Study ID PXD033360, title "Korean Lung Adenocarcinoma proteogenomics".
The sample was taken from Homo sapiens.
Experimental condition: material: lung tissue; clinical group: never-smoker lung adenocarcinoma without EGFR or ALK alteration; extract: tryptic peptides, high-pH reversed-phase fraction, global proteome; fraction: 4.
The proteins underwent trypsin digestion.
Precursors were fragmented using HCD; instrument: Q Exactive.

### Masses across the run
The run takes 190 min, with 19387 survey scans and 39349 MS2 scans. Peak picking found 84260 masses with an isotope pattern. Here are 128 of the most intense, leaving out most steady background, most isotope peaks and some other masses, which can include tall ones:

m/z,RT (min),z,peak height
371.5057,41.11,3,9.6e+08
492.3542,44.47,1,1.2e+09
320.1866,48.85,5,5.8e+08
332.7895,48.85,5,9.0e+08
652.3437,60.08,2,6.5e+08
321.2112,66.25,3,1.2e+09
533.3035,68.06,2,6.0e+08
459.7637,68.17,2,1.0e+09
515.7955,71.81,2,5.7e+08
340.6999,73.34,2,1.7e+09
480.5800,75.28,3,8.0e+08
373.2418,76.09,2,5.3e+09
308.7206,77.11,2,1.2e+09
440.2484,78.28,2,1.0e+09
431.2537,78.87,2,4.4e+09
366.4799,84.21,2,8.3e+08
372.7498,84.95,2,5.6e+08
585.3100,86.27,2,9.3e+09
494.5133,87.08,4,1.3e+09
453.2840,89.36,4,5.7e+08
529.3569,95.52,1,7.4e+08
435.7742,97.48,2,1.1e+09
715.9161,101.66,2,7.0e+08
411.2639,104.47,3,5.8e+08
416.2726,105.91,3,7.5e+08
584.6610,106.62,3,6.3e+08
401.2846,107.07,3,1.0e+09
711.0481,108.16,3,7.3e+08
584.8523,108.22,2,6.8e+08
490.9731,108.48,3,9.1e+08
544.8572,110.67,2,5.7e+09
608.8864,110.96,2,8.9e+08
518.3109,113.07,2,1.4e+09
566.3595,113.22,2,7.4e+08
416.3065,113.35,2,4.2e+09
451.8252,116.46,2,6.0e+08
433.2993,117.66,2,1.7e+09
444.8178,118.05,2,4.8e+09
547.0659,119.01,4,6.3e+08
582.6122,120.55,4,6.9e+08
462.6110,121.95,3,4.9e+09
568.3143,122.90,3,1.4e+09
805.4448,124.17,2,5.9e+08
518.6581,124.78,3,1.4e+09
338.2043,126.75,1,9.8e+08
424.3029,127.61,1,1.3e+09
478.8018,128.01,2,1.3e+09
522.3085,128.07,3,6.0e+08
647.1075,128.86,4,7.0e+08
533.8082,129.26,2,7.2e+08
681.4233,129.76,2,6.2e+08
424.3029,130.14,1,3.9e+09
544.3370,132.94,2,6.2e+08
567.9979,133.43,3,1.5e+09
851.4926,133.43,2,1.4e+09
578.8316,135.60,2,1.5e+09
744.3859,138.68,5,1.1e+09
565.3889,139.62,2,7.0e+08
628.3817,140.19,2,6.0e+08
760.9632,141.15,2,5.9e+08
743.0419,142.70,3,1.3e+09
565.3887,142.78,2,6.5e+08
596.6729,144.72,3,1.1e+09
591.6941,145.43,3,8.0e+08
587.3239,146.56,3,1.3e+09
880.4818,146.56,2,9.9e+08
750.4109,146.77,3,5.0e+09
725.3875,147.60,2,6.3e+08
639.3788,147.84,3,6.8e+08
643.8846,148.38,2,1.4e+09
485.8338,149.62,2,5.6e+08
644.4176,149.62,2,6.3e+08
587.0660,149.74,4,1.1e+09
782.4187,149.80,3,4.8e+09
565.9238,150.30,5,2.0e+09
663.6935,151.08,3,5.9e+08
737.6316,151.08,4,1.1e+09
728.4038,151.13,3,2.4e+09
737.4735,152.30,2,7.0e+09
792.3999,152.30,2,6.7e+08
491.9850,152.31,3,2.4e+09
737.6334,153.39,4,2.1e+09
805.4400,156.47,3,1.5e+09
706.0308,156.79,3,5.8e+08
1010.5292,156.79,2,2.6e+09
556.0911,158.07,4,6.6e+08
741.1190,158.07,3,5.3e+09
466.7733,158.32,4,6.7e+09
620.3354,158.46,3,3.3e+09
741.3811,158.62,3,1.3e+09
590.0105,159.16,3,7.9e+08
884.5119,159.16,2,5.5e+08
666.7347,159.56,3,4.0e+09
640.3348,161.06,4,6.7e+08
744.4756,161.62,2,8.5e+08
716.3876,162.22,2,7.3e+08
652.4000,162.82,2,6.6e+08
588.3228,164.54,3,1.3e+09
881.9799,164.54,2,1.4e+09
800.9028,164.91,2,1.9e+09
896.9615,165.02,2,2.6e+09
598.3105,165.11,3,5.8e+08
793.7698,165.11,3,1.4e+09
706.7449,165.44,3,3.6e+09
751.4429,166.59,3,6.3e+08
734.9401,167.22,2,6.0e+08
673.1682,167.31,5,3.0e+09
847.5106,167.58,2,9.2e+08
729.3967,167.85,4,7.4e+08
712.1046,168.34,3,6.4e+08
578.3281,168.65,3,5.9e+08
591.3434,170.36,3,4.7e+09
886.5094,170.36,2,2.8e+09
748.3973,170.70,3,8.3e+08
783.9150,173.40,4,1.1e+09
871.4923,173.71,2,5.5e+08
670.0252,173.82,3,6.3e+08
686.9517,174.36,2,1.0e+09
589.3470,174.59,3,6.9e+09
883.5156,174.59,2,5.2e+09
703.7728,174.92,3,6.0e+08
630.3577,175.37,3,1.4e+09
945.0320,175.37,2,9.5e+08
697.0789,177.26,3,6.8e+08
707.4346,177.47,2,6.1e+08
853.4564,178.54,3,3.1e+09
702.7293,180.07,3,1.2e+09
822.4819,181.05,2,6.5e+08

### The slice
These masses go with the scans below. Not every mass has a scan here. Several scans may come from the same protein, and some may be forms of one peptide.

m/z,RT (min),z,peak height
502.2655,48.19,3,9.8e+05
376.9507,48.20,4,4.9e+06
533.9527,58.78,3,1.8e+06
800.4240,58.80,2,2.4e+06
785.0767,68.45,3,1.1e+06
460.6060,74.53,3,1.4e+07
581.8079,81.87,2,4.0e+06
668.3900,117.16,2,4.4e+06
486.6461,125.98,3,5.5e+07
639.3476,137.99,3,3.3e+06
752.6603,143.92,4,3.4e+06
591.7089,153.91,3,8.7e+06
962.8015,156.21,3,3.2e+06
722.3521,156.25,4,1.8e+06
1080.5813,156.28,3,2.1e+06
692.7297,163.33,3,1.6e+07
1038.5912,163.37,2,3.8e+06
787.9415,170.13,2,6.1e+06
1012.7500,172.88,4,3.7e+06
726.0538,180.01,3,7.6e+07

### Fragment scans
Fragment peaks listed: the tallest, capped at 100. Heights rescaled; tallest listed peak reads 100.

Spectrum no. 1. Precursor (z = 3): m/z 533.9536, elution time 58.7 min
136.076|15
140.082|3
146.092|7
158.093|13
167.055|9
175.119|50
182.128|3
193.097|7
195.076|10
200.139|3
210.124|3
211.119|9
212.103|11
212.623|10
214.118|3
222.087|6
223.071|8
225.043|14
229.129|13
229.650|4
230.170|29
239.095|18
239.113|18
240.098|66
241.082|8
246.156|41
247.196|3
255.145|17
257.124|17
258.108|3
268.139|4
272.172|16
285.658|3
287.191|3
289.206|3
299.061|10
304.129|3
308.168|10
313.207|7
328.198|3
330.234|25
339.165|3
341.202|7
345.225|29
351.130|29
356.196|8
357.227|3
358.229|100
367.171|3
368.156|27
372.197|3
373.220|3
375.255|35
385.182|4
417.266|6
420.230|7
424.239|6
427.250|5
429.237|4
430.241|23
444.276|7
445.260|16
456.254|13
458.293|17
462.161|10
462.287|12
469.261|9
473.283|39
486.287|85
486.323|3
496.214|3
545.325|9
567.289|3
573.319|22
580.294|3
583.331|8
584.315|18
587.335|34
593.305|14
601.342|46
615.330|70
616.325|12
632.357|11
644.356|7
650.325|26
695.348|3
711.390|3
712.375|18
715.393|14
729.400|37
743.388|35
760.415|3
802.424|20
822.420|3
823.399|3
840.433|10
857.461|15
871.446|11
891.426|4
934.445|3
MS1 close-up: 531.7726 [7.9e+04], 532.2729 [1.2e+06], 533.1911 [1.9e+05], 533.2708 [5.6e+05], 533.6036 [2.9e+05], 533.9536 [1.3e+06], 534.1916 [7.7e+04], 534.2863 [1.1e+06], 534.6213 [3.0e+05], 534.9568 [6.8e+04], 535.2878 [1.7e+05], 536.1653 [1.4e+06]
Putative peptide: [+229.1629]-QQEQQQQQVAR, probability 99%
From: Golgi integral membrane protein 4 (GOLIM4, O00461)
Assignments:
- 158.093: y1-NH3
- 175.119: y1
- 229.129: y2-NH3
- 230.170: whole tag
- 240.098: QE-H2O internal
- 246.156: y2
- 257.124: QQ internal
- 258.108: QE internal
- 328.198: y3-NH3
- 330.234: a1
- 345.225: y3
- 358.229: b1
- 385.182: QQQ internal
- 429.237: y7 2+
- 456.254: y4-NH3
- 458.293: a2
- 469.261: b2-NH3
- 473.283: y4
- 486.287: b2
- 584.315: y5-NH3
- 587.335: a3
- 601.342: y5
- 615.330: b3
- 712.375: y6-NH3
- 715.393: a4
- 729.400: y6
- 743.388: b4
- 840.433: y7-NH3
- 857.461: y7
- 871.446: b5

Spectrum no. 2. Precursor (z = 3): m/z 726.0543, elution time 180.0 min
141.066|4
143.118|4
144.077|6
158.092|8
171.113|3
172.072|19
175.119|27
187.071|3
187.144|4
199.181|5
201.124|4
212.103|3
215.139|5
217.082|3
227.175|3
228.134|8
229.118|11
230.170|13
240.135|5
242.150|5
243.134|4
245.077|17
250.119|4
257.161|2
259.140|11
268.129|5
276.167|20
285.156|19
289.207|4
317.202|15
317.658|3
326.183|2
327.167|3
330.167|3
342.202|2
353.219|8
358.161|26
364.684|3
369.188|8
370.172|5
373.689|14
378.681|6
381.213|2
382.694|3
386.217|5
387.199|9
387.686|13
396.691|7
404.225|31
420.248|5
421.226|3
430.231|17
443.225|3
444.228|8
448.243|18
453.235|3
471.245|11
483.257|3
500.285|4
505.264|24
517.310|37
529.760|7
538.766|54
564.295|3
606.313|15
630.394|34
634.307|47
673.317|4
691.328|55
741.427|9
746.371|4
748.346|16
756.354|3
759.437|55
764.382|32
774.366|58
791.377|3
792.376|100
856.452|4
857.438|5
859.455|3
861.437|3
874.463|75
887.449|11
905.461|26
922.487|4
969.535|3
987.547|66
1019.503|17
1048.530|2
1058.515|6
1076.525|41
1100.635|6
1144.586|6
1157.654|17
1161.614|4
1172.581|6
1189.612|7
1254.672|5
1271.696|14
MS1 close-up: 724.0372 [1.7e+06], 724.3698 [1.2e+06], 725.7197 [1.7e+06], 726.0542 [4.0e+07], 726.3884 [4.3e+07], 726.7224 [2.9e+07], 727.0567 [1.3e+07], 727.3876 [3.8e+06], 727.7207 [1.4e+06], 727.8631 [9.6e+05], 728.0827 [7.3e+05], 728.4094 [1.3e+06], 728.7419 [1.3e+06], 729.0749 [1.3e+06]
Putative peptide: [+229.1629]-SMGEGTINGLLDELLQTR, probability 99%
From: Caspase-1 (CASP1, P29466) (or a close relative)
Assignments:
- 143.118: GL-CO internal
- 144.077: NG-CO internal
- 158.092: y1-NH3
- 171.113: GL internal
- 172.072: NG internal
- 175.119: y1
- 187.071: GE internal
- 187.144: TI-CO internal
- 199.181: LL-CO internal
- 201.124: LD-CO internal
- 215.139: TI internal
- 217.082: DE-CO internal
- 227.175: LL internal
- 228.134: IN internal
- 229.118: LD internal
- 230.170: whole tag
- 242.150: LQ internal
- 243.134: EL internal
- 245.077: DE internal
- 259.140: y2-NH3
- 276.167: y2
- 285.156: ING internal
- 289.207: a1
- 317.202: b1
- 342.202: LLD internal
- 358.161: LDE internal
- 386.217: y3-H2O
- 387.199: y3-NH3
- 404.225: y3
- 420.248: a2
- 430.231: b2-H2O
- 448.243: b2
- 471.245: LLDE internal
- 500.285: y4-NH3
- 505.264: b3
- 517.310: y4
- 606.313: a4
- 630.394: y5
- 634.307: b4
- 673.317: b5-H2O
- 691.328: b5
- 741.427: y6-H2O
- 759.437: y6
- 764.382: a6
- 774.366: b6-H2O
- 792.376: b6
- 856.452: y7-H2O
- 857.438: y7-NH3
- 874.463: y7
- 887.449: b7-H2O
- 905.461: b7
- 969.535: y8-H2O
- 987.547: y8
- 1019.503: b8
- 1048.530: a9
- 1058.515: b9-H2O
- 1076.525: b9
- 1100.635: y9
- 1157.654: y10
- 1161.614: a10
- 1172.581: b10-NH3
- 1189.612: b10
- 1254.672: y11-NH3
- 1271.696: y11

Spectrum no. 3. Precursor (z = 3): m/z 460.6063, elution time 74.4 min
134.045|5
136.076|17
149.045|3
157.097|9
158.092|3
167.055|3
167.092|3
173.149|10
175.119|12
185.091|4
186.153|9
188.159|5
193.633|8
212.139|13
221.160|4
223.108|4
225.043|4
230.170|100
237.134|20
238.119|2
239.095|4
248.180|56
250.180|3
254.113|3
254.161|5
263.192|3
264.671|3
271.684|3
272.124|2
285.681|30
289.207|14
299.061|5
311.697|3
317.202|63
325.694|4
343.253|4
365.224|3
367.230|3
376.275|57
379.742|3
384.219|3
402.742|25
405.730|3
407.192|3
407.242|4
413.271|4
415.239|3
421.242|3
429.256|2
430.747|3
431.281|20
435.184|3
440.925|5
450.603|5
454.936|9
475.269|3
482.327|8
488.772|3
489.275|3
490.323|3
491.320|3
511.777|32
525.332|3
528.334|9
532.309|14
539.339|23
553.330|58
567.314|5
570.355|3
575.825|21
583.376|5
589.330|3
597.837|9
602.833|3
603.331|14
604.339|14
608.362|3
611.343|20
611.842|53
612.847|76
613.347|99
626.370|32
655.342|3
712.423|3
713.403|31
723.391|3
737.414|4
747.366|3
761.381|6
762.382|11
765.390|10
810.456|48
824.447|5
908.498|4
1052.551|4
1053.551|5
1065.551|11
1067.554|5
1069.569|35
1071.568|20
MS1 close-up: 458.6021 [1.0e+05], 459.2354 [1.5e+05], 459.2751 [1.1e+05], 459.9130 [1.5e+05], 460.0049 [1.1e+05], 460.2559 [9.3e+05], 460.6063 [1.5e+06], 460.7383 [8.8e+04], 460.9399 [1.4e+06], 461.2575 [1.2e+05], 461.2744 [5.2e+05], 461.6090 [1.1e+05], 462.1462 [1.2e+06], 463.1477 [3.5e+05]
Putative peptide: [+229.1629]-SPRPSSYK[+229.1629], probability 99%
From: Plasminogen (PLG, P00747)
Assignments:
- 136.076: imm Y
- 230.170: whole tag
- 254.113: PSS-H2O internal
- 272.124: PSS internal
- 285.681: b3 2+
- 289.207: a1
- 317.202: b1
- 325.694: b4-NH3 2+
- 376.275: y1
- 405.730: y5 2+
- 421.242: b6 2+
- 435.184: PSSY internal
- 454.936: precursor-NH3 3+
- 475.269: y6-NH3 2+
- 532.309: y7 2+
- 539.339: y2
- 553.330: b3-NH3
- 570.355: b3
- 608.362: y3-H2O
- 626.370: y3
- 713.403: y4
- 737.414: b5-NH3
- 810.456: y5
- 824.447: b6-NH3

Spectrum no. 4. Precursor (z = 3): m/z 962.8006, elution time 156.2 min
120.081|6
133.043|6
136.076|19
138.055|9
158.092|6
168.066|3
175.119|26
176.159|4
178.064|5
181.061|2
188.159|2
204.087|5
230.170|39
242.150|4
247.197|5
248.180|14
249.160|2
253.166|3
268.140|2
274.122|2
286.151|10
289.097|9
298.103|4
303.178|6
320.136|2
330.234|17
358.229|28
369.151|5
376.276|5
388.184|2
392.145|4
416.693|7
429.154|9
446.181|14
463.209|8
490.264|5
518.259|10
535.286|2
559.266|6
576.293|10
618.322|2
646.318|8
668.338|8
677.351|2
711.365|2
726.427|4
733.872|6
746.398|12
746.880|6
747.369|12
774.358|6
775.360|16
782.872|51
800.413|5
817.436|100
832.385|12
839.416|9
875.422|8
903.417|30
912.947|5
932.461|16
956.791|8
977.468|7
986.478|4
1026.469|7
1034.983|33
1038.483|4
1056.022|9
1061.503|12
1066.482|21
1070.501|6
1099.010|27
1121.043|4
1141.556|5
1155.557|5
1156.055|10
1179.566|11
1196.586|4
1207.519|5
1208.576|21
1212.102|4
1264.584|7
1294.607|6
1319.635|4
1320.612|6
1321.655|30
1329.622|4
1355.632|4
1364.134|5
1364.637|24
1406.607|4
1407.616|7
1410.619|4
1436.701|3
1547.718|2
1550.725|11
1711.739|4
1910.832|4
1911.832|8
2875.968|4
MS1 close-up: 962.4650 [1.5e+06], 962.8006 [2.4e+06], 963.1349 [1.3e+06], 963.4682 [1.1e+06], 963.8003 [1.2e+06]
Putative peptide: [+229.1629]-QC[+57.0215]QEGAYLRNDIFEDAGILC[+57.0215]QR as its M+1 isotope, probability 99%
From: Exocyst complex component 5 (EXOC5, O00471)
Assignments:
- 120.081: imm F
- 133.043: imm C(cam)
- 136.076: imm Y
- 158.092: y1-NH3
- 175.119: y1
- 230.170: whole tag
- 242.150: AGI internal
- 274.122: LC[+57.0215] internal
- 286.151: y2-NH3
- 289.097: C[+57.0215]Q internal
- 303.178: y2
- 330.234: a1
- 358.229: b1
- 392.145: FED internal
- 446.181: y3-NH3
- 463.209: y3
- 490.264: a2
- 518.259: b2
- 559.266: y4-NH3
- 576.293: y4
- 618.322: a3
- 646.318: b3
- 668.338: b9 2+
- 746.398: y6
- 747.369: a4
- 774.358: b11-NH3 2+
- 775.360: b4
- 782.872: b11 2+
- 800.413: y7-NH3
- 817.436: y7
- 832.385: b5
- 839.416: b12 2+
- 875.422: a6
- 903.417: b6
- 912.947: b13 2+
- 932.461: y8
- 956.791: precursor-NH3 3+
- 977.468: b14 2+
- 1026.469: b15-NH3 2+
- 1034.983: b15 2+
- 1038.483: a7
- 1056.022: y18 2+
- 1061.503: y9
- 1066.482: b7
- 1070.501: b16 2+
- 1099.010: b17 2+
- 1155.557: b18 2+
- 1156.055: b18 2+ iso1
- 1179.566: b8
- 1208.576: y10
- 1212.102: b19 2+
- 1264.584: y21 2+
- 1321.655: y11
- 1547.718: b11-NH3
- 1550.725: y13

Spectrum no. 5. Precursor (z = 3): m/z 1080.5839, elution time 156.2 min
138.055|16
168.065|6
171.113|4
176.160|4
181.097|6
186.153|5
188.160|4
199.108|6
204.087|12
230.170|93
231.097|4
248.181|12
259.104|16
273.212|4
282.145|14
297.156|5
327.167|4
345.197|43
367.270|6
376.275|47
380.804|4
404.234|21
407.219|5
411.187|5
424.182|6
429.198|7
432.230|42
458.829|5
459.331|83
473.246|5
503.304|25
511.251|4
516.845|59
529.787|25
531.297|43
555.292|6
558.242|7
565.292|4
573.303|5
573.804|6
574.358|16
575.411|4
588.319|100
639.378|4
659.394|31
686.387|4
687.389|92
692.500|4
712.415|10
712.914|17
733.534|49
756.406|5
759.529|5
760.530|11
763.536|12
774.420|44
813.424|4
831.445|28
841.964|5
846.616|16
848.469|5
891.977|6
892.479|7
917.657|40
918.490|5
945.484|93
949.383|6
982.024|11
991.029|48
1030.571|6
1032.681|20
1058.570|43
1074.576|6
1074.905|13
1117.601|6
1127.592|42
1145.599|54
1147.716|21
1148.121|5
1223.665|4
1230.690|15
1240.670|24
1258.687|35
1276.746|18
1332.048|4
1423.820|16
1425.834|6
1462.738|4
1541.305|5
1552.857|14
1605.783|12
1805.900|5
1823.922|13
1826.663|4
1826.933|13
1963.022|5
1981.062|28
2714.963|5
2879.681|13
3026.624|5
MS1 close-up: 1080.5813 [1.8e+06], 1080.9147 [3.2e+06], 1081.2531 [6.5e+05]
Putative peptide: [+229.1629]-DSVGVSGNLSLPTTEEFEDDAIK[+229.1629]K[+229.1629] as its M+1 isotope, probability 99%
From: Caspase-1 (CASP1, P29466)
Assignments:
- 171.113: PT-CO internal
- 181.097: PT-H2O internal
- 199.108: PT internal
- 230.170: whole tag
- 231.097: TE internal
- 259.104: SGN internal
- 345.197: b1
- 367.270: y2 2+
- 376.275: y1
- 404.234: a2
- 429.198: PTTE internal
- 432.230: b2
- 459.331: y4 2+
- 503.304: a3
- 516.845: y5 2+
- 531.297: b3
- 558.242: PTTEE internal
- 574.358: y6 2+
- 588.319: b4
- 659.394: a5
- 687.389: b5
- 712.415: y8 2+
- 712.914: y8 2+ iso1
- 733.534: y2
- 756.406: b6-H2O
- 774.420: b6
- 813.424: b7-H2O
- 831.445: b7
- 846.616: y3
- 891.977: y11 2+
- 892.479: y11 2+ iso1
- 917.657: y4
- 945.484: b8
- 982.024: y13-H2O 2+
- 991.029: y13 2+
- 1030.571: a9
- 1032.681: y5
- 1058.570: b9
- 1074.576: precursor-NH3 3+
- 1074.905: precursor-NH3 3+ iso1
- 1117.601: a10
- 1127.592: b10-H2O
- 1145.599: b10
- 1147.716: y6
- 1230.690: a11
- 1240.670: b11-H2O
- 1258.687: b11
- 1276.746: y7
- 1423.820: y8
- 1552.857: y9
- 1981.062: y13

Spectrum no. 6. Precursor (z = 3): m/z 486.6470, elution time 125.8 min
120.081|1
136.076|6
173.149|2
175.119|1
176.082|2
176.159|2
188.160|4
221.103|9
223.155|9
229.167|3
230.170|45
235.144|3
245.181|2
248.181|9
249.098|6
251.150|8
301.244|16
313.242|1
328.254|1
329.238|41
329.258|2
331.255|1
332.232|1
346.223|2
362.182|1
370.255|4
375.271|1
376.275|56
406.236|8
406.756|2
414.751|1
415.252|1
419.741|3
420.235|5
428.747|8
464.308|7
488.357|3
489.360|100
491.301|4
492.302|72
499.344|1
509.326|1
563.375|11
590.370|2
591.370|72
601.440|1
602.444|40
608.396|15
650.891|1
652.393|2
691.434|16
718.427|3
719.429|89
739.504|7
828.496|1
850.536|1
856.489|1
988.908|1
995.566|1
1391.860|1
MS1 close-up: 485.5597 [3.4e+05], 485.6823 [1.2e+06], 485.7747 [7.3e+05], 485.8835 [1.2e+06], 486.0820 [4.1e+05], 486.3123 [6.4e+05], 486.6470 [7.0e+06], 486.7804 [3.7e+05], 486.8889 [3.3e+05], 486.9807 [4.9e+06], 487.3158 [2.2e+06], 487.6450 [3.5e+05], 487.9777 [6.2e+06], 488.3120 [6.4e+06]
Putative peptide: [+229.1629]-VYVQHLLK[+229.1629], probability 99%
From: NADPH--cytochrome P450 reductase (POR, P16435)
Assignments:
- 136.076: imm Y
- 223.155: HL-CO internal
- 230.170: whole tag
- 245.181: y2 2+
- 251.150: HL internal
- 301.244: a1
- 329.238: b1
- 370.255: y4 2+
- 376.275: y1
- 419.741: b5-H2O 2+
- 420.235: b5-NH3 2+
- 428.747: b5 2+
- 464.308: a2
- 489.360: y2
- 492.302: b2
- 563.375: a3
- 591.370: b3
- 602.444: y3
- 691.434: a4
- 719.429: b4
- 739.504: y4
- 828.496: a5
- 850.536: y5-NH3
- 856.489: b5

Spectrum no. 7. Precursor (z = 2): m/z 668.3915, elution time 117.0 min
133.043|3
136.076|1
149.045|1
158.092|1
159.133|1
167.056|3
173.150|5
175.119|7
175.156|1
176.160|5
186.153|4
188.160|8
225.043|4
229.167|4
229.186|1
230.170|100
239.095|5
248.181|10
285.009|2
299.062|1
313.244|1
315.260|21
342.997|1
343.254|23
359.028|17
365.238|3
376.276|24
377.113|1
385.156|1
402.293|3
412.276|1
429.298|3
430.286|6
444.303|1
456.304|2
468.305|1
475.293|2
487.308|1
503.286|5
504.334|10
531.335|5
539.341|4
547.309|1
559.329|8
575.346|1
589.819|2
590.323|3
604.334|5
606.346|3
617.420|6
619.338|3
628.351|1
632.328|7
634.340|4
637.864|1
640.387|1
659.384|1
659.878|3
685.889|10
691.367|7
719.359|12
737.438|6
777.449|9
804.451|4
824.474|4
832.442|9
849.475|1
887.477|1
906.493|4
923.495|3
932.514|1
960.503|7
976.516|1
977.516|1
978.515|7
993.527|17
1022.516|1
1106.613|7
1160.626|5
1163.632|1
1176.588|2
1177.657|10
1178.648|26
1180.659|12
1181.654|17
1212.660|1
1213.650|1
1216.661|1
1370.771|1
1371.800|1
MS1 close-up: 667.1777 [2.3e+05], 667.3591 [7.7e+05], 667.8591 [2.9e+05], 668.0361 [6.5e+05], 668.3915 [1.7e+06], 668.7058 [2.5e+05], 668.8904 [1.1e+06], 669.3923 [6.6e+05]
Putative peptide: [+229.1629]-LSEC[+57.0215]LQK[+229.1629], probability 99%
From: Exocyst complex component 5 (EXOC5, O00471)
Assignments:
- 133.043: imm C(cam)
- 230.170: whole tag
- 315.260: a1
- 343.254: b1
- 376.276: y1
- 377.113: SEC[+57.0215] internal
- 402.293: a2
- 412.276: b2-H2O
- 430.286: b2
- 487.308: y2-NH3
- 504.334: y2
- 531.335: a3
- 559.329: b3
- 617.420: y3
- 659.384: precursor-H2O 2+
- 659.878: precursor-NH3 2+
- 691.367: a4
- 719.359: b4
- 777.449: y4
- 804.451: a5
- 832.442: b5
- 906.493: y5
- 960.503: b6
- 993.527: y6

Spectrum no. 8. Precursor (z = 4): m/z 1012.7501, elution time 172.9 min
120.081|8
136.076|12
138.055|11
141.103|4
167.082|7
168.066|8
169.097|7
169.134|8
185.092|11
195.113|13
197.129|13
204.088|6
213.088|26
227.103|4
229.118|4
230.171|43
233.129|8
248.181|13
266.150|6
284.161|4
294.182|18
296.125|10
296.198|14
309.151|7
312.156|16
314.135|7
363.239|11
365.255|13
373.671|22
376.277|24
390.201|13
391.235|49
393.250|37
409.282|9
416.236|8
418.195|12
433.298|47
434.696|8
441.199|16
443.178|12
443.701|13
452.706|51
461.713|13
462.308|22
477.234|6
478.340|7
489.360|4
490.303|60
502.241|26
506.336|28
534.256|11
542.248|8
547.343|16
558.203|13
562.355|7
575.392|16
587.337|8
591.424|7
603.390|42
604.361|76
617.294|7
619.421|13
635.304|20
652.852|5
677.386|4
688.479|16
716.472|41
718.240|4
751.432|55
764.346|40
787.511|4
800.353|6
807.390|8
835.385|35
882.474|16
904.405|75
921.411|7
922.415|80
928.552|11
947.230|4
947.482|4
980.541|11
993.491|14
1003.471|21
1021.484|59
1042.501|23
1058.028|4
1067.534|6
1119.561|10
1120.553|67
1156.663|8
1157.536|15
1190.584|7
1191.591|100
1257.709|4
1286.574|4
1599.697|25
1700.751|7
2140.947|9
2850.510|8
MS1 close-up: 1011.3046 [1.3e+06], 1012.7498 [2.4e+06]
Putative peptide: [+229.1629]-C[+57.0215]SGTEASVVAPPPVVLLPDVETPSEEDC[+57.0215]MFGNGK[+229.1629] as its M+1 isotope, probability 99%
From: Plasminogen (PLG, P00747)
Assignments:
- 120.081: imm F
- 141.103: AP-CO internal
- 167.082: PS-H2O internal
- 169.097: AP internal
- 169.134: PV-CO internal
- 185.092: PS internal
- 195.113: PP internal
- 197.129: PV internal
- 213.088: PD internal
- 229.118: VE internal
- 230.171: whole tag
- 266.150: APP internal
- 294.182: PPV internal
- 296.125: PSE-H2O internal
- 296.198: PVV internal
- 312.156: PDV internal
- 314.135: PSE internal
- 376.277: y1
- 390.201: b1
- 391.235: PPPV internal
- 393.250: PPVV internal
- 409.282: PVVL internal
- 433.298: y2
- 441.199: PDVE internal
- 443.178: PSEE internal
- 477.234: b2
- 490.303: PPPVV internal
- 506.336: PPVVL internal
- 534.256: b3
- 542.248: PDVET internal
- 547.343: y3
- 558.203: PSEED internal
- 587.337: y4-NH3
- 603.390: PPPVVL internal
- 604.361: y4
- 617.294: b4-H2O
- 619.421: PPVVLL internal
- 635.304: b4
- 718.240: PSEEDC[+57.0215] internal
- 751.432: y5
- 764.346: b5
- 800.353: y12 2+
- 807.390: a6
- 835.385: b6
- 882.474: y6
- 904.405: b7-H2O
- 922.415: b7
- 993.491: a8
- 1003.471: b8-H2O
- 1021.484: b8
- 1042.501: y7
- 1120.553: b9
- 1157.536: y8
- 1191.591: b10
- 1286.574: y9
- 1599.697: y12
- 1700.751: y13
- 2140.947: y17

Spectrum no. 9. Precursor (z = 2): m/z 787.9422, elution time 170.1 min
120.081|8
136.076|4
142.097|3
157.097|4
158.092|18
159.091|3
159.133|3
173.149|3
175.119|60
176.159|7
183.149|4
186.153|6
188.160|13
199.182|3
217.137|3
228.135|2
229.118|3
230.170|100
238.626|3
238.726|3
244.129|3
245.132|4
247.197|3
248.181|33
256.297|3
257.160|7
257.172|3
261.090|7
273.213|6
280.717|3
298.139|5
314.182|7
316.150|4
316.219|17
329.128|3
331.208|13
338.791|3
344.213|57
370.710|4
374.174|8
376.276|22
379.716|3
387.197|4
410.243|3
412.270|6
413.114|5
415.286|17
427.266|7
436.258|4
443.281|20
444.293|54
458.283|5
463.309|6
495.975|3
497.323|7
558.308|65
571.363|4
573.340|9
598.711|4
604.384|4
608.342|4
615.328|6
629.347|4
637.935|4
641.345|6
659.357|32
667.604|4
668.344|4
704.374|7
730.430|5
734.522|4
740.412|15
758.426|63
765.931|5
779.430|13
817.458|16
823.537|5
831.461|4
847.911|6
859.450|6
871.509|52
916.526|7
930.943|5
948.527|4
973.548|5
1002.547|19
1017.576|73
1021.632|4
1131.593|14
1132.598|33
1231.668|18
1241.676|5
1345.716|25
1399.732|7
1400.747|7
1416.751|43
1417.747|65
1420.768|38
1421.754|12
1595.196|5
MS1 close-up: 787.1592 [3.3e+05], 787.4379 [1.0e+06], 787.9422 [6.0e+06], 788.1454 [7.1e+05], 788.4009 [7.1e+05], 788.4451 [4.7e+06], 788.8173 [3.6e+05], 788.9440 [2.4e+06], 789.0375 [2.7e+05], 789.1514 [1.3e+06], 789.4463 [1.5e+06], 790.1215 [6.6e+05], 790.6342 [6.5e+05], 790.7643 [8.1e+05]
Putative peptide: [+229.1629]-NVDTVLMELGVR, probability 99%
From: Exocyst complex component 5 (EXOC5, O00471)
Assignments:
- 157.097: GV internal
- 158.092: y1-NH3
- 175.119: y1
- 217.137: LM-CO internal
- 230.170: whole tag
- 245.132: LM internal
- 257.160: y2-NH3
- 261.090: ME internal
- 298.139: VDT-H2O internal
- 314.182: y3-NH3
- 316.150: VDT internal
- 316.219: a1
- 331.208: y3
- 344.213: b1
- 374.174: LME internal
- 415.286: a2
- 427.266: y4-NH3
- 443.281: b2
- 444.293: y4
- 558.308: b3
- 573.340: y5
- 641.345: b4-H2O
- 659.357: b4
- 704.374: y6
- 730.430: a5
- 740.412: b5-H2O
- 758.426: b5
- 779.430: precursor-NH3 2+
- 817.458: y7
- 871.509: b6
- 916.526: y8
- 1002.547: b7
- 1017.576: y9
- 1131.593: b8
- 1132.598: y10
- 1231.668: y11

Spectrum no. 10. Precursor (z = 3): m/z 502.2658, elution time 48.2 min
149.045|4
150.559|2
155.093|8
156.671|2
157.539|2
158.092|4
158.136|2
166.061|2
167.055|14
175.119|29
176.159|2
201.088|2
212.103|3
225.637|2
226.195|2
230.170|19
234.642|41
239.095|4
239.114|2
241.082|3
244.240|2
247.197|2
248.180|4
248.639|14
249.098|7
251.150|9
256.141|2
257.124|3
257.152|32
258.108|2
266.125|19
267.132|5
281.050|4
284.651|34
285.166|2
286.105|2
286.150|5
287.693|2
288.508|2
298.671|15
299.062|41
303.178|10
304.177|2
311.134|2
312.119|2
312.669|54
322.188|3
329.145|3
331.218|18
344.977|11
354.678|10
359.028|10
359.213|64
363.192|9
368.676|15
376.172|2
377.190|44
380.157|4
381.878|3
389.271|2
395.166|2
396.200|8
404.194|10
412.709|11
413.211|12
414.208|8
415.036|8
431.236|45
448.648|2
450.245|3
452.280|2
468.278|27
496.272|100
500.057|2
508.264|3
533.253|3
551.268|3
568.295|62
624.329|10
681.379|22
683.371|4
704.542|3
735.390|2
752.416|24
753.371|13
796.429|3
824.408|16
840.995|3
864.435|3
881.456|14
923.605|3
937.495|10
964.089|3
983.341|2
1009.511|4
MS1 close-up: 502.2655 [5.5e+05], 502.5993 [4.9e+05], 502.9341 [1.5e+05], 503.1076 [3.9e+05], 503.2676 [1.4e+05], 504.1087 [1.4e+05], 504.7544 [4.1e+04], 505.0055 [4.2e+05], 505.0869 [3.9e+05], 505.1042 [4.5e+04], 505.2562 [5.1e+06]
Putative peptide: [+229.1629]-EHQEALHQQR, probability 99%
From: Golgi integral membrane protein 4 (GOLIM4, O00461)
Assignments:
- 158.092: y1-NH3
- 175.119: y1
- 201.088: EA internal
- 230.170: whole tag
- 248.639: b2 2+
- 251.150: LH internal
- 257.124: QQ internal
- 258.108: QE internal
- 266.125: HQ internal
- 284.651: y4 2+
- 285.166: y2-H2O
- 286.150: y2-NH3
- 303.178: y2
- 311.134: QEA-H2O internal
- 312.669: b3 2+
- 322.188: ALH internal
- 329.145: QEA internal
- 331.218: a1
- 359.213: b1
- 368.676: b4-NH3 2+
- 377.190: b4 2+
- 395.166: HQE internal
- 404.194: b5-NH3 2+
- 412.709: b5 2+
- 413.211: b5 2+ iso1
- 414.208: y3-NH3
- 431.236: y3
- 450.245: ALHQ internal
- 468.278: a2
- 496.272: b2
- 551.268: y4-NH3
- 568.295: y4
- 624.329: b3
- 681.379: y5
- 735.390: y6-NH3
- 752.416: y6
- 753.371: b4
- 824.408: b5
- 864.435: y7-NH3
- 881.456: y7
- 937.495: b6
- 1009.511: y8

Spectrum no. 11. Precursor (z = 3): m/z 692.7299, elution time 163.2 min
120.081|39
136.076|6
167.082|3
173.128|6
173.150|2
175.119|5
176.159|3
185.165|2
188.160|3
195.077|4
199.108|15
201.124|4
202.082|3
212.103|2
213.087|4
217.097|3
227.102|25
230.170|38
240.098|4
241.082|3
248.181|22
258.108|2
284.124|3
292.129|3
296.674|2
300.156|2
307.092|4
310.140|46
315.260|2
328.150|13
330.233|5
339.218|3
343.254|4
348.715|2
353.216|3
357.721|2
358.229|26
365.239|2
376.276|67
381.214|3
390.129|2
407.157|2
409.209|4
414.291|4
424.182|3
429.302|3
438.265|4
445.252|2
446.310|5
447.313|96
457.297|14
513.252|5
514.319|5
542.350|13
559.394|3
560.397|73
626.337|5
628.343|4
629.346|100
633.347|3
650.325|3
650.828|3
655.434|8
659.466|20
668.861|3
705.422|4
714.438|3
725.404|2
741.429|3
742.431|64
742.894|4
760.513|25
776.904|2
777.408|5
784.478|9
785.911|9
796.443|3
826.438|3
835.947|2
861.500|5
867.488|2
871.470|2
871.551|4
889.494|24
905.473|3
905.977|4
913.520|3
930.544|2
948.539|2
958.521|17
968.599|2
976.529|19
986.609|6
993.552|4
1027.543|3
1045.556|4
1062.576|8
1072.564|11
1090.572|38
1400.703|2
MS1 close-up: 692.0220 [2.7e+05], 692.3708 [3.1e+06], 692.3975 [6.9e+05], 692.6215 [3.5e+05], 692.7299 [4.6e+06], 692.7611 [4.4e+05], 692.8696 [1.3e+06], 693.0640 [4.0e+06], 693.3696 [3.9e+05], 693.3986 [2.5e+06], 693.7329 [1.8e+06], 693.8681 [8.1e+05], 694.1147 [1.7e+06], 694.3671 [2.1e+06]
Putative peptide: [+229.1629]-QVGDIFSNPETVLAK[+229.1629], probability 99%
From: Exocyst complex component 5 (EXOC5, O00471)
Assignments:
- 120.081: imm F
- 173.128: TV-CO internal
- 199.108: PE-CO internal
- 201.124: TV internal
- 202.082: SN internal
- 212.103: NP internal
- 227.102: PE internal
- 230.170: whole tag
- 310.140: PET-H2O internal
- 328.150: PET internal
- 330.233: y4 2+
- 358.229: b1
- 376.276: y1
- 429.302: a2
- 447.313: y2
- 457.297: b2
- 514.319: b3
- 560.397: y3
- 629.346: b4
- 659.466: y4
- 714.438: a5
- 725.404: b5-NH3
- 742.431: b5
- 760.513: y5
- 861.500: a6
- 871.551: y6-H2O
- 889.494: b6
- 948.539: a7
- 958.521: b7-H2O
- 968.599: y7-H2O
- 976.529: b7
- 986.609: y7
- 1062.576: a8
- 1072.564: b8-H2O
- 1090.572: b8

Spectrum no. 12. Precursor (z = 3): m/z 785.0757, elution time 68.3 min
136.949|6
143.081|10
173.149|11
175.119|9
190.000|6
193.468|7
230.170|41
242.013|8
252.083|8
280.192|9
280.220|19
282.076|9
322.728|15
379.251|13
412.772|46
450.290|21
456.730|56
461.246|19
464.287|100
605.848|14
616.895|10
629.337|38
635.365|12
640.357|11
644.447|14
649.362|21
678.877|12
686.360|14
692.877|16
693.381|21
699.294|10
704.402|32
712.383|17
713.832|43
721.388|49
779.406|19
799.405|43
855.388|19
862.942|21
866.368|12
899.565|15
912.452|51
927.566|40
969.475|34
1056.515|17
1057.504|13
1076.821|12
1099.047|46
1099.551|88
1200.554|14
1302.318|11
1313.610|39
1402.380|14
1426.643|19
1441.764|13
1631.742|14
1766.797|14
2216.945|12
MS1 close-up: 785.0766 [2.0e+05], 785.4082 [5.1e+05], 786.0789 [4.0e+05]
Putative peptide: [+229.1629]-K[+229.1629]GP[+15.9949]P[+15.9949]GP[+15.9949]P[+15.9949]GSSGP[+15.9949]P[+15.9949]GPAGATGR, probability 75%
From: Collagen alpha-4(IV) chain (COL4A4, P53420), if the peptide is right
Assignments:
- 175.119: y1
- 230.170: whole tag
- 322.728: b2 2+
- 379.251: b3 2+
- 456.730: y10 2+
- 461.246: y5
- 464.287: b5 2+
- 605.848: b8 2+
- 629.337: y7
- 640.357: b9-H2O 2+
- 644.447: b2
- 649.362: b9 2+
- 686.360: y8
- 692.877: b10 2+
- 693.381: b10 2+ iso1
- 712.383: b11-H2O 2+
- 713.832: y16 2+
- 721.388: b11 2+
- 779.406: precursor-NH3 3+
- 799.405: y9
- 855.388: y19 2+
- 862.942: b14 2+
- 899.565: a5
- 912.452: y10
- 927.566: b5
- 969.475: y11
- 1056.515: y12
- 1200.554: y14
- 1313.610: y15
- 1426.643: y16
- 1441.764: b11
- 1766.797: y20

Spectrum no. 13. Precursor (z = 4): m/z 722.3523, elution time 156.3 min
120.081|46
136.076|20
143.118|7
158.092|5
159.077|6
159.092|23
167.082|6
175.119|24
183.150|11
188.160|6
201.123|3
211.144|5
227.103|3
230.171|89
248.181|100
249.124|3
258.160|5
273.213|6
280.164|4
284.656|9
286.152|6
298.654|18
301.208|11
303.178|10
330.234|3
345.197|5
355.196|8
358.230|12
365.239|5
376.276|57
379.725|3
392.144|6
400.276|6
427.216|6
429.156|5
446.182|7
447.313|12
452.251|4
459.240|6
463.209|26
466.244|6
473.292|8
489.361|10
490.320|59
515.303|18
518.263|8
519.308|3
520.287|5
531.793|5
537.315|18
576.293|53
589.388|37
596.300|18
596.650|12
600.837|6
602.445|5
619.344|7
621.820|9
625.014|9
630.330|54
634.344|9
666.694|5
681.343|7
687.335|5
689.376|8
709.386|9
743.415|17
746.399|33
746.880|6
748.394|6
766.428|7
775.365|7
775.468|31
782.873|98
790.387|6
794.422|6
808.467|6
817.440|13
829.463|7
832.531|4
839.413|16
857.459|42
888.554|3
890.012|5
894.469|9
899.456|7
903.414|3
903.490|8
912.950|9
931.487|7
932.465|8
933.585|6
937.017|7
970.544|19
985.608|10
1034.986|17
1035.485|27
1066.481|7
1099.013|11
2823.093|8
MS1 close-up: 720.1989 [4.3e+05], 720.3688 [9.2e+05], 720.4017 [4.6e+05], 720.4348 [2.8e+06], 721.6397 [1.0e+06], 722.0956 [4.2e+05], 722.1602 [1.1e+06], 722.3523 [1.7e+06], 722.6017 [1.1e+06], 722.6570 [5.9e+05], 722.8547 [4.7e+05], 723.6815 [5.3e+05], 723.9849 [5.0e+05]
Putative peptide: [+229.1629]-QC[+57.0215]QEGAYLRNDIFEDAGILC[+57.0215]QR as its M+1 isotope, probability 99%
From: Exocyst complex component 5 (EXOC5, O00471)
Assignments:
- 120.081: imm F
- 136.076: imm Y
- 158.092: y1-NH3
- 175.119: y1
- 230.171: whole tag
- 286.152: y2-NH3
- 303.178: y2
- 330.234: a1
- 345.197: y5 2+
- 358.230: b1
- 392.144: FED internal
- 446.182: y3-NH3
- 463.209: y3
- 518.263: b2
- 576.293: y4
- 689.376: y5
- 746.399: y6
- 775.365: b4
- 782.873: b11 2+
- 817.440: y7
- 839.413: b12 2+
- 903.414: b6
- 912.950: b13 2+
- 932.465: y8
- 1034.986: b15 2+
- 1035.485: b15 2+ iso1
- 1066.481: b7
- 1099.013: b17 2+

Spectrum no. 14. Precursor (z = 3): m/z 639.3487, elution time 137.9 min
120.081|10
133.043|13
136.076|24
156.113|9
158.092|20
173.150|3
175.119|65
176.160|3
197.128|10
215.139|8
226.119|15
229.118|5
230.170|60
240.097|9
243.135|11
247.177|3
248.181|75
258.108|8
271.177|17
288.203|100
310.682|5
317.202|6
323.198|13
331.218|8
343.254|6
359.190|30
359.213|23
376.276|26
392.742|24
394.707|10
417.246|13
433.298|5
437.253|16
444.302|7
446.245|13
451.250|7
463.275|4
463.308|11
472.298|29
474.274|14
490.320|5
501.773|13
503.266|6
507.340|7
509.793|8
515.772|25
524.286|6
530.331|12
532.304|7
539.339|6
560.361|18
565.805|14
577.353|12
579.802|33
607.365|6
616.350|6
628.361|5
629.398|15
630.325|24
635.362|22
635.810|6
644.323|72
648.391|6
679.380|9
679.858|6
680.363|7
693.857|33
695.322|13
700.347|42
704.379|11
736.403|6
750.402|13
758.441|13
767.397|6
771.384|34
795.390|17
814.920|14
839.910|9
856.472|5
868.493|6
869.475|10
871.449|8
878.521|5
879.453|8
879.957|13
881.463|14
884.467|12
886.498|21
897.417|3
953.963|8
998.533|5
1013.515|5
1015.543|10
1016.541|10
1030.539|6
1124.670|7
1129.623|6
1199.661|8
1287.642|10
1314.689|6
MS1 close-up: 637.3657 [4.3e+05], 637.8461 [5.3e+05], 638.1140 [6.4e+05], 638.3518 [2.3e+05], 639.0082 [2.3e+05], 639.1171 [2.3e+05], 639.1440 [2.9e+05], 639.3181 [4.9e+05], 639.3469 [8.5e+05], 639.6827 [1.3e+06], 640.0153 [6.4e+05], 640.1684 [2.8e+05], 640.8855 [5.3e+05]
Putative peptide: [+229.1629]-SERDALEQEVIELR, probability 99%
From: Progesterone-induced-blocking factor 1 (PIBF1, Q8WXW3)
Assignments:
- 158.092: y1-NH3
- 175.119: y1
- 215.139: LE-CO internal
- 229.118: EV internal
- 230.170: whole tag
- 240.097: EQ-H2O internal
- 243.135: LE internal
- 258.108: EQ internal
- 271.177: y2-NH3
- 288.203: y2
- 317.202: b1
- 359.190: b4 2+
- 394.707: b5 2+
- 417.246: y3
- 446.245: b2
- 451.250: b6 2+
- 515.772: b7 2+
- 530.331: y4
- 579.802: b8 2+
- 629.398: y5
- 635.810: b9-NH3 2+
- 644.323: b9 2+
- 693.857: b10 2+
- 700.347: b4-NH3
- 750.402: b11 2+
- 758.441: y6
- 771.384: b5-NH3
- 814.920: b12 2+
- 868.493: y7-H2O
- 869.475: y7-NH3
- 884.467: b6-NH3
- 886.498: y7
- 1013.515: b7-NH3
- 1015.543: y8
- 1016.541: y8 iso1
- 1030.539: b7
- 1199.661: y10
- 1287.642: b9
- 1314.689: y11

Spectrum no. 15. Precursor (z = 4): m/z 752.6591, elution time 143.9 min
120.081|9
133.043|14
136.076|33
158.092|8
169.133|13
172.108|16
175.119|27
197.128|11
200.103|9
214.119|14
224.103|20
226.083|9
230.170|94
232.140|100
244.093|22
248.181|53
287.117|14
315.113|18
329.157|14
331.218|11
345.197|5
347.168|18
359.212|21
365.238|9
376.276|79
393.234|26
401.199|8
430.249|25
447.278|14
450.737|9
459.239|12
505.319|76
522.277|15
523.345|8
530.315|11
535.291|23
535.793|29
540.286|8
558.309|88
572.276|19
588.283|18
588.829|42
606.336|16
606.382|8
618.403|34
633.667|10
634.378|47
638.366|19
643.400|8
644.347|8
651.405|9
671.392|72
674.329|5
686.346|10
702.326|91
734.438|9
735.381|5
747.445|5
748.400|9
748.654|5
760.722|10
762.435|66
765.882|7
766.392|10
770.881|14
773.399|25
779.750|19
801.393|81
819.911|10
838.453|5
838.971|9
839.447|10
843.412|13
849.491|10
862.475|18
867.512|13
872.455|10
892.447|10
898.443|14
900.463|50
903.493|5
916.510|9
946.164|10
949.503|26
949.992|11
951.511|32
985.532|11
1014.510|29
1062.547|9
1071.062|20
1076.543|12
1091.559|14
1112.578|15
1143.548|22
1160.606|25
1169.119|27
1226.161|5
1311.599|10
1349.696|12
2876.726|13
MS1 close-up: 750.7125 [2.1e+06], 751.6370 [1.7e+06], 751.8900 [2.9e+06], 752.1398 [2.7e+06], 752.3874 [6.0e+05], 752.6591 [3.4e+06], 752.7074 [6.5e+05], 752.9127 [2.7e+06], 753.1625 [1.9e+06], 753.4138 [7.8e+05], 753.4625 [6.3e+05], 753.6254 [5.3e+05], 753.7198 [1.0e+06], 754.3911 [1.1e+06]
Putative peptide: [+229.1629]-EAQLPVIENK[+229.1629]VC[+57.0215]NRYEFLNGR, probability 99%
From: Plasminogen (PLG, P00747)
Assignments:
- 120.081: imm F
- 133.043: imm C(cam)
- 136.076: imm Y
- 158.092: y1-NH3
- 175.119: y1
- 230.170: whole tag
- 232.140: y2
- 329.157: y3-NH3
- 331.218: a1
- 359.212: b1
- 430.249: b2
- 530.315: a3
- 558.309: b3
- 606.336: y5
- 633.667: y13 3+
- 643.400: a4
- 671.392: b4
- 735.381: y6
- 748.400: precursor-NH3 4+
- 748.654: precursor-NH3 4+ iso1
- 779.750: y17 3+
- 867.512: b6
- 898.443: y7
- 949.992: y13 2+
- 1014.510: y14 2+
- 1062.547: y15-NH3 2+
- 1071.062: y15 2+
- 1160.606: y17-NH3 2+
- 1169.119: y17 2+
- 1311.599: y10-NH3

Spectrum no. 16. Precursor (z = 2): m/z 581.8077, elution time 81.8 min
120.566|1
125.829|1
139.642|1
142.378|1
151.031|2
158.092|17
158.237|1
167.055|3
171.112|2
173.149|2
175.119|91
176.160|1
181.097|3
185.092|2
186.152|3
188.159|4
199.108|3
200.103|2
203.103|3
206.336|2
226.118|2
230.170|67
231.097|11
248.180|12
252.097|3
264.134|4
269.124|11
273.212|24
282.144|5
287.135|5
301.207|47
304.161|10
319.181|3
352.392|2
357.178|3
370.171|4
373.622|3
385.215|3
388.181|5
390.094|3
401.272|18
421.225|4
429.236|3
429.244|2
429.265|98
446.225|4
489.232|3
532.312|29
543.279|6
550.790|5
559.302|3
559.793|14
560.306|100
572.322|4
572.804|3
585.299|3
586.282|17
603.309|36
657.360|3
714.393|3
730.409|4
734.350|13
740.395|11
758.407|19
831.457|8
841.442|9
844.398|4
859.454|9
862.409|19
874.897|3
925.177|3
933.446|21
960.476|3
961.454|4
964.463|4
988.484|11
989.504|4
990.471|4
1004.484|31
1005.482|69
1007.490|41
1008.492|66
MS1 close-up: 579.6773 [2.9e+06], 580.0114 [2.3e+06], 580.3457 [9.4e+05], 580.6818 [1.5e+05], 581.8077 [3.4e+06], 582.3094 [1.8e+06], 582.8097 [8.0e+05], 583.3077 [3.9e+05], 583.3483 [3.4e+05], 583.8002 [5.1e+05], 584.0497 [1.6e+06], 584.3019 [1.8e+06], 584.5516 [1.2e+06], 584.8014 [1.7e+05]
Putative peptide: [+229.1629]-AQMPTTER, probability 99%
From: Caspase-1 (CASP1, P29466)
Assignments:
- 158.092: y1-NH3
- 171.112: PT-CO internal
- 175.119: y1
- 181.097: PT-H2O internal
- 185.092: TT-H2O internal
- 199.108: PT internal
- 203.103: TT internal
- 230.170: whole tag
- 231.097: TE internal
- 273.212: a1
- 287.135: y2-NH3
- 301.207: b1
- 304.161: y2
- 388.181: y3-NH3
- 401.272: a2
- 429.265: b2
- 489.232: y4-NH3
- 532.312: a3
- 543.279: b3-NH3
- 560.306: b3
- 572.804: precursor-H2O 2+
- 585.299: y5-H2O
- 586.282: y5-NH3
- 603.309: y5
- 657.360: b4
- 730.409: a5
- 734.350: y6
- 740.395: b5-H2O
- 758.407: b5
- 831.457: a6
- 841.442: b6-H2O
- 844.398: y7-H2O
- 859.454: b6
- 862.409: y7

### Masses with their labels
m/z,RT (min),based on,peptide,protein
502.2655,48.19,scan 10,[+229.1629]-EHQEALHQQR,GOLIM4
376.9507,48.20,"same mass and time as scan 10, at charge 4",[+229.1629]-EHQEALHQQR,GOLIM4
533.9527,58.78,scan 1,[+229.1629]-QQEQQQQQVAR,GOLIM4
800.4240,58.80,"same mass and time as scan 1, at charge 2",[+229.1629]-QQEQQQQQVAR,GOLIM4
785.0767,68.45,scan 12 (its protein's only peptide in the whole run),[+229.1629]-K[+229.1629]GP[+15.9949]P[+15.9949]GP[+15.9949]P[+15.9949]GSSGP[+15.9949]P[+15.9949]GPAGATGR (uncertain),"COL4A4, if the peptide is right (rests on one peptide)"
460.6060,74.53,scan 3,[+229.1629]-SPRPSSYK[+229.1629],PLG
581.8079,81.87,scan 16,[+229.1629]-AQMPTTER,CASP1
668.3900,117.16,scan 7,[+229.1629]-LSEC[+57.0215]LQK[+229.1629],EXOC5
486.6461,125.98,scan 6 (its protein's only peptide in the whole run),[+229.1629]-VYVQHLLK[+229.1629],POR (rests on one peptide)
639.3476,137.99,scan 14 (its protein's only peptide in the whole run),[+229.1629]-SERDALEQEVIELR,PIBF1 (rests on one peptide)
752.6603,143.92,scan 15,[+229.1629]-EAQLPVIENK[+229.1629]VC[+57.0215]NRYEFLNGR,PLG
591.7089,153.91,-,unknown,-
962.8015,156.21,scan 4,[+229.1629]-QC[+57.0215]QEGAYLRNDIFEDAGILC[+57.0215]QR as its M+1 isotope,EXOC5
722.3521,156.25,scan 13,[+229.1629]-QC[+57.0215]QEGAYLRNDIFEDAGILC[+57.0215]QR as its M+1 isotope,EXOC5
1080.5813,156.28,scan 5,[+229.1629]-DSVGVSGNLSLPTTEEFEDDAIK[+229.1629]K[+229.1629] as its M+1 isotope,CASP1
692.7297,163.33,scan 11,[+229.1629]-QVGDIFSNPETVLAK[+229.1629],EXOC5
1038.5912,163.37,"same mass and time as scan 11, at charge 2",[+229.1629]-QVGDIFSNPETVLAK[+229.1629],EXOC5
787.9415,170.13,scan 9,[+229.1629]-NVDTVLMELGVR,EXOC5
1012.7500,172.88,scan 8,[+229.1629]-C[+57.0215]SGTEASVVAPPPVVLLPDVETPSEEDC[+57.0215]MFGNGK[+229.1629] as its M+1 isotope,PLG
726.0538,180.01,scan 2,[+229.1629]-SMGEGTINGLLDELLQTR,CASP1 (or a close relative)

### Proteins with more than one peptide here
- Scans 1 and 10: 2 peptides of Golgi integral membrane protein 4 (GOLIM4, O00461). These scans cover residues 429-438 and 446-456 of its 696 residues.
- Scans 2, 5 and 16: 3 peptides of Caspase-1 (CASP1, P29466). These scans cover residues 16-33, 297-320 and 384-391 of its 404 residues. 1 of the peptides could also come from a close relative.
- Scans 3, 8 and 15: 3 peptides of Plasminogen (PLG, P00747). These scans cover residues 454-487, 627-634 and 718-738 of its 810 residues.
- Scans 4, 7, 9, 11 and 13: 4 peptides of Exocyst complex component 5 (EXOC5, O00471). These scans cover residues 235-256, 260-274, 514-520 and 598-609 of its 708 residues.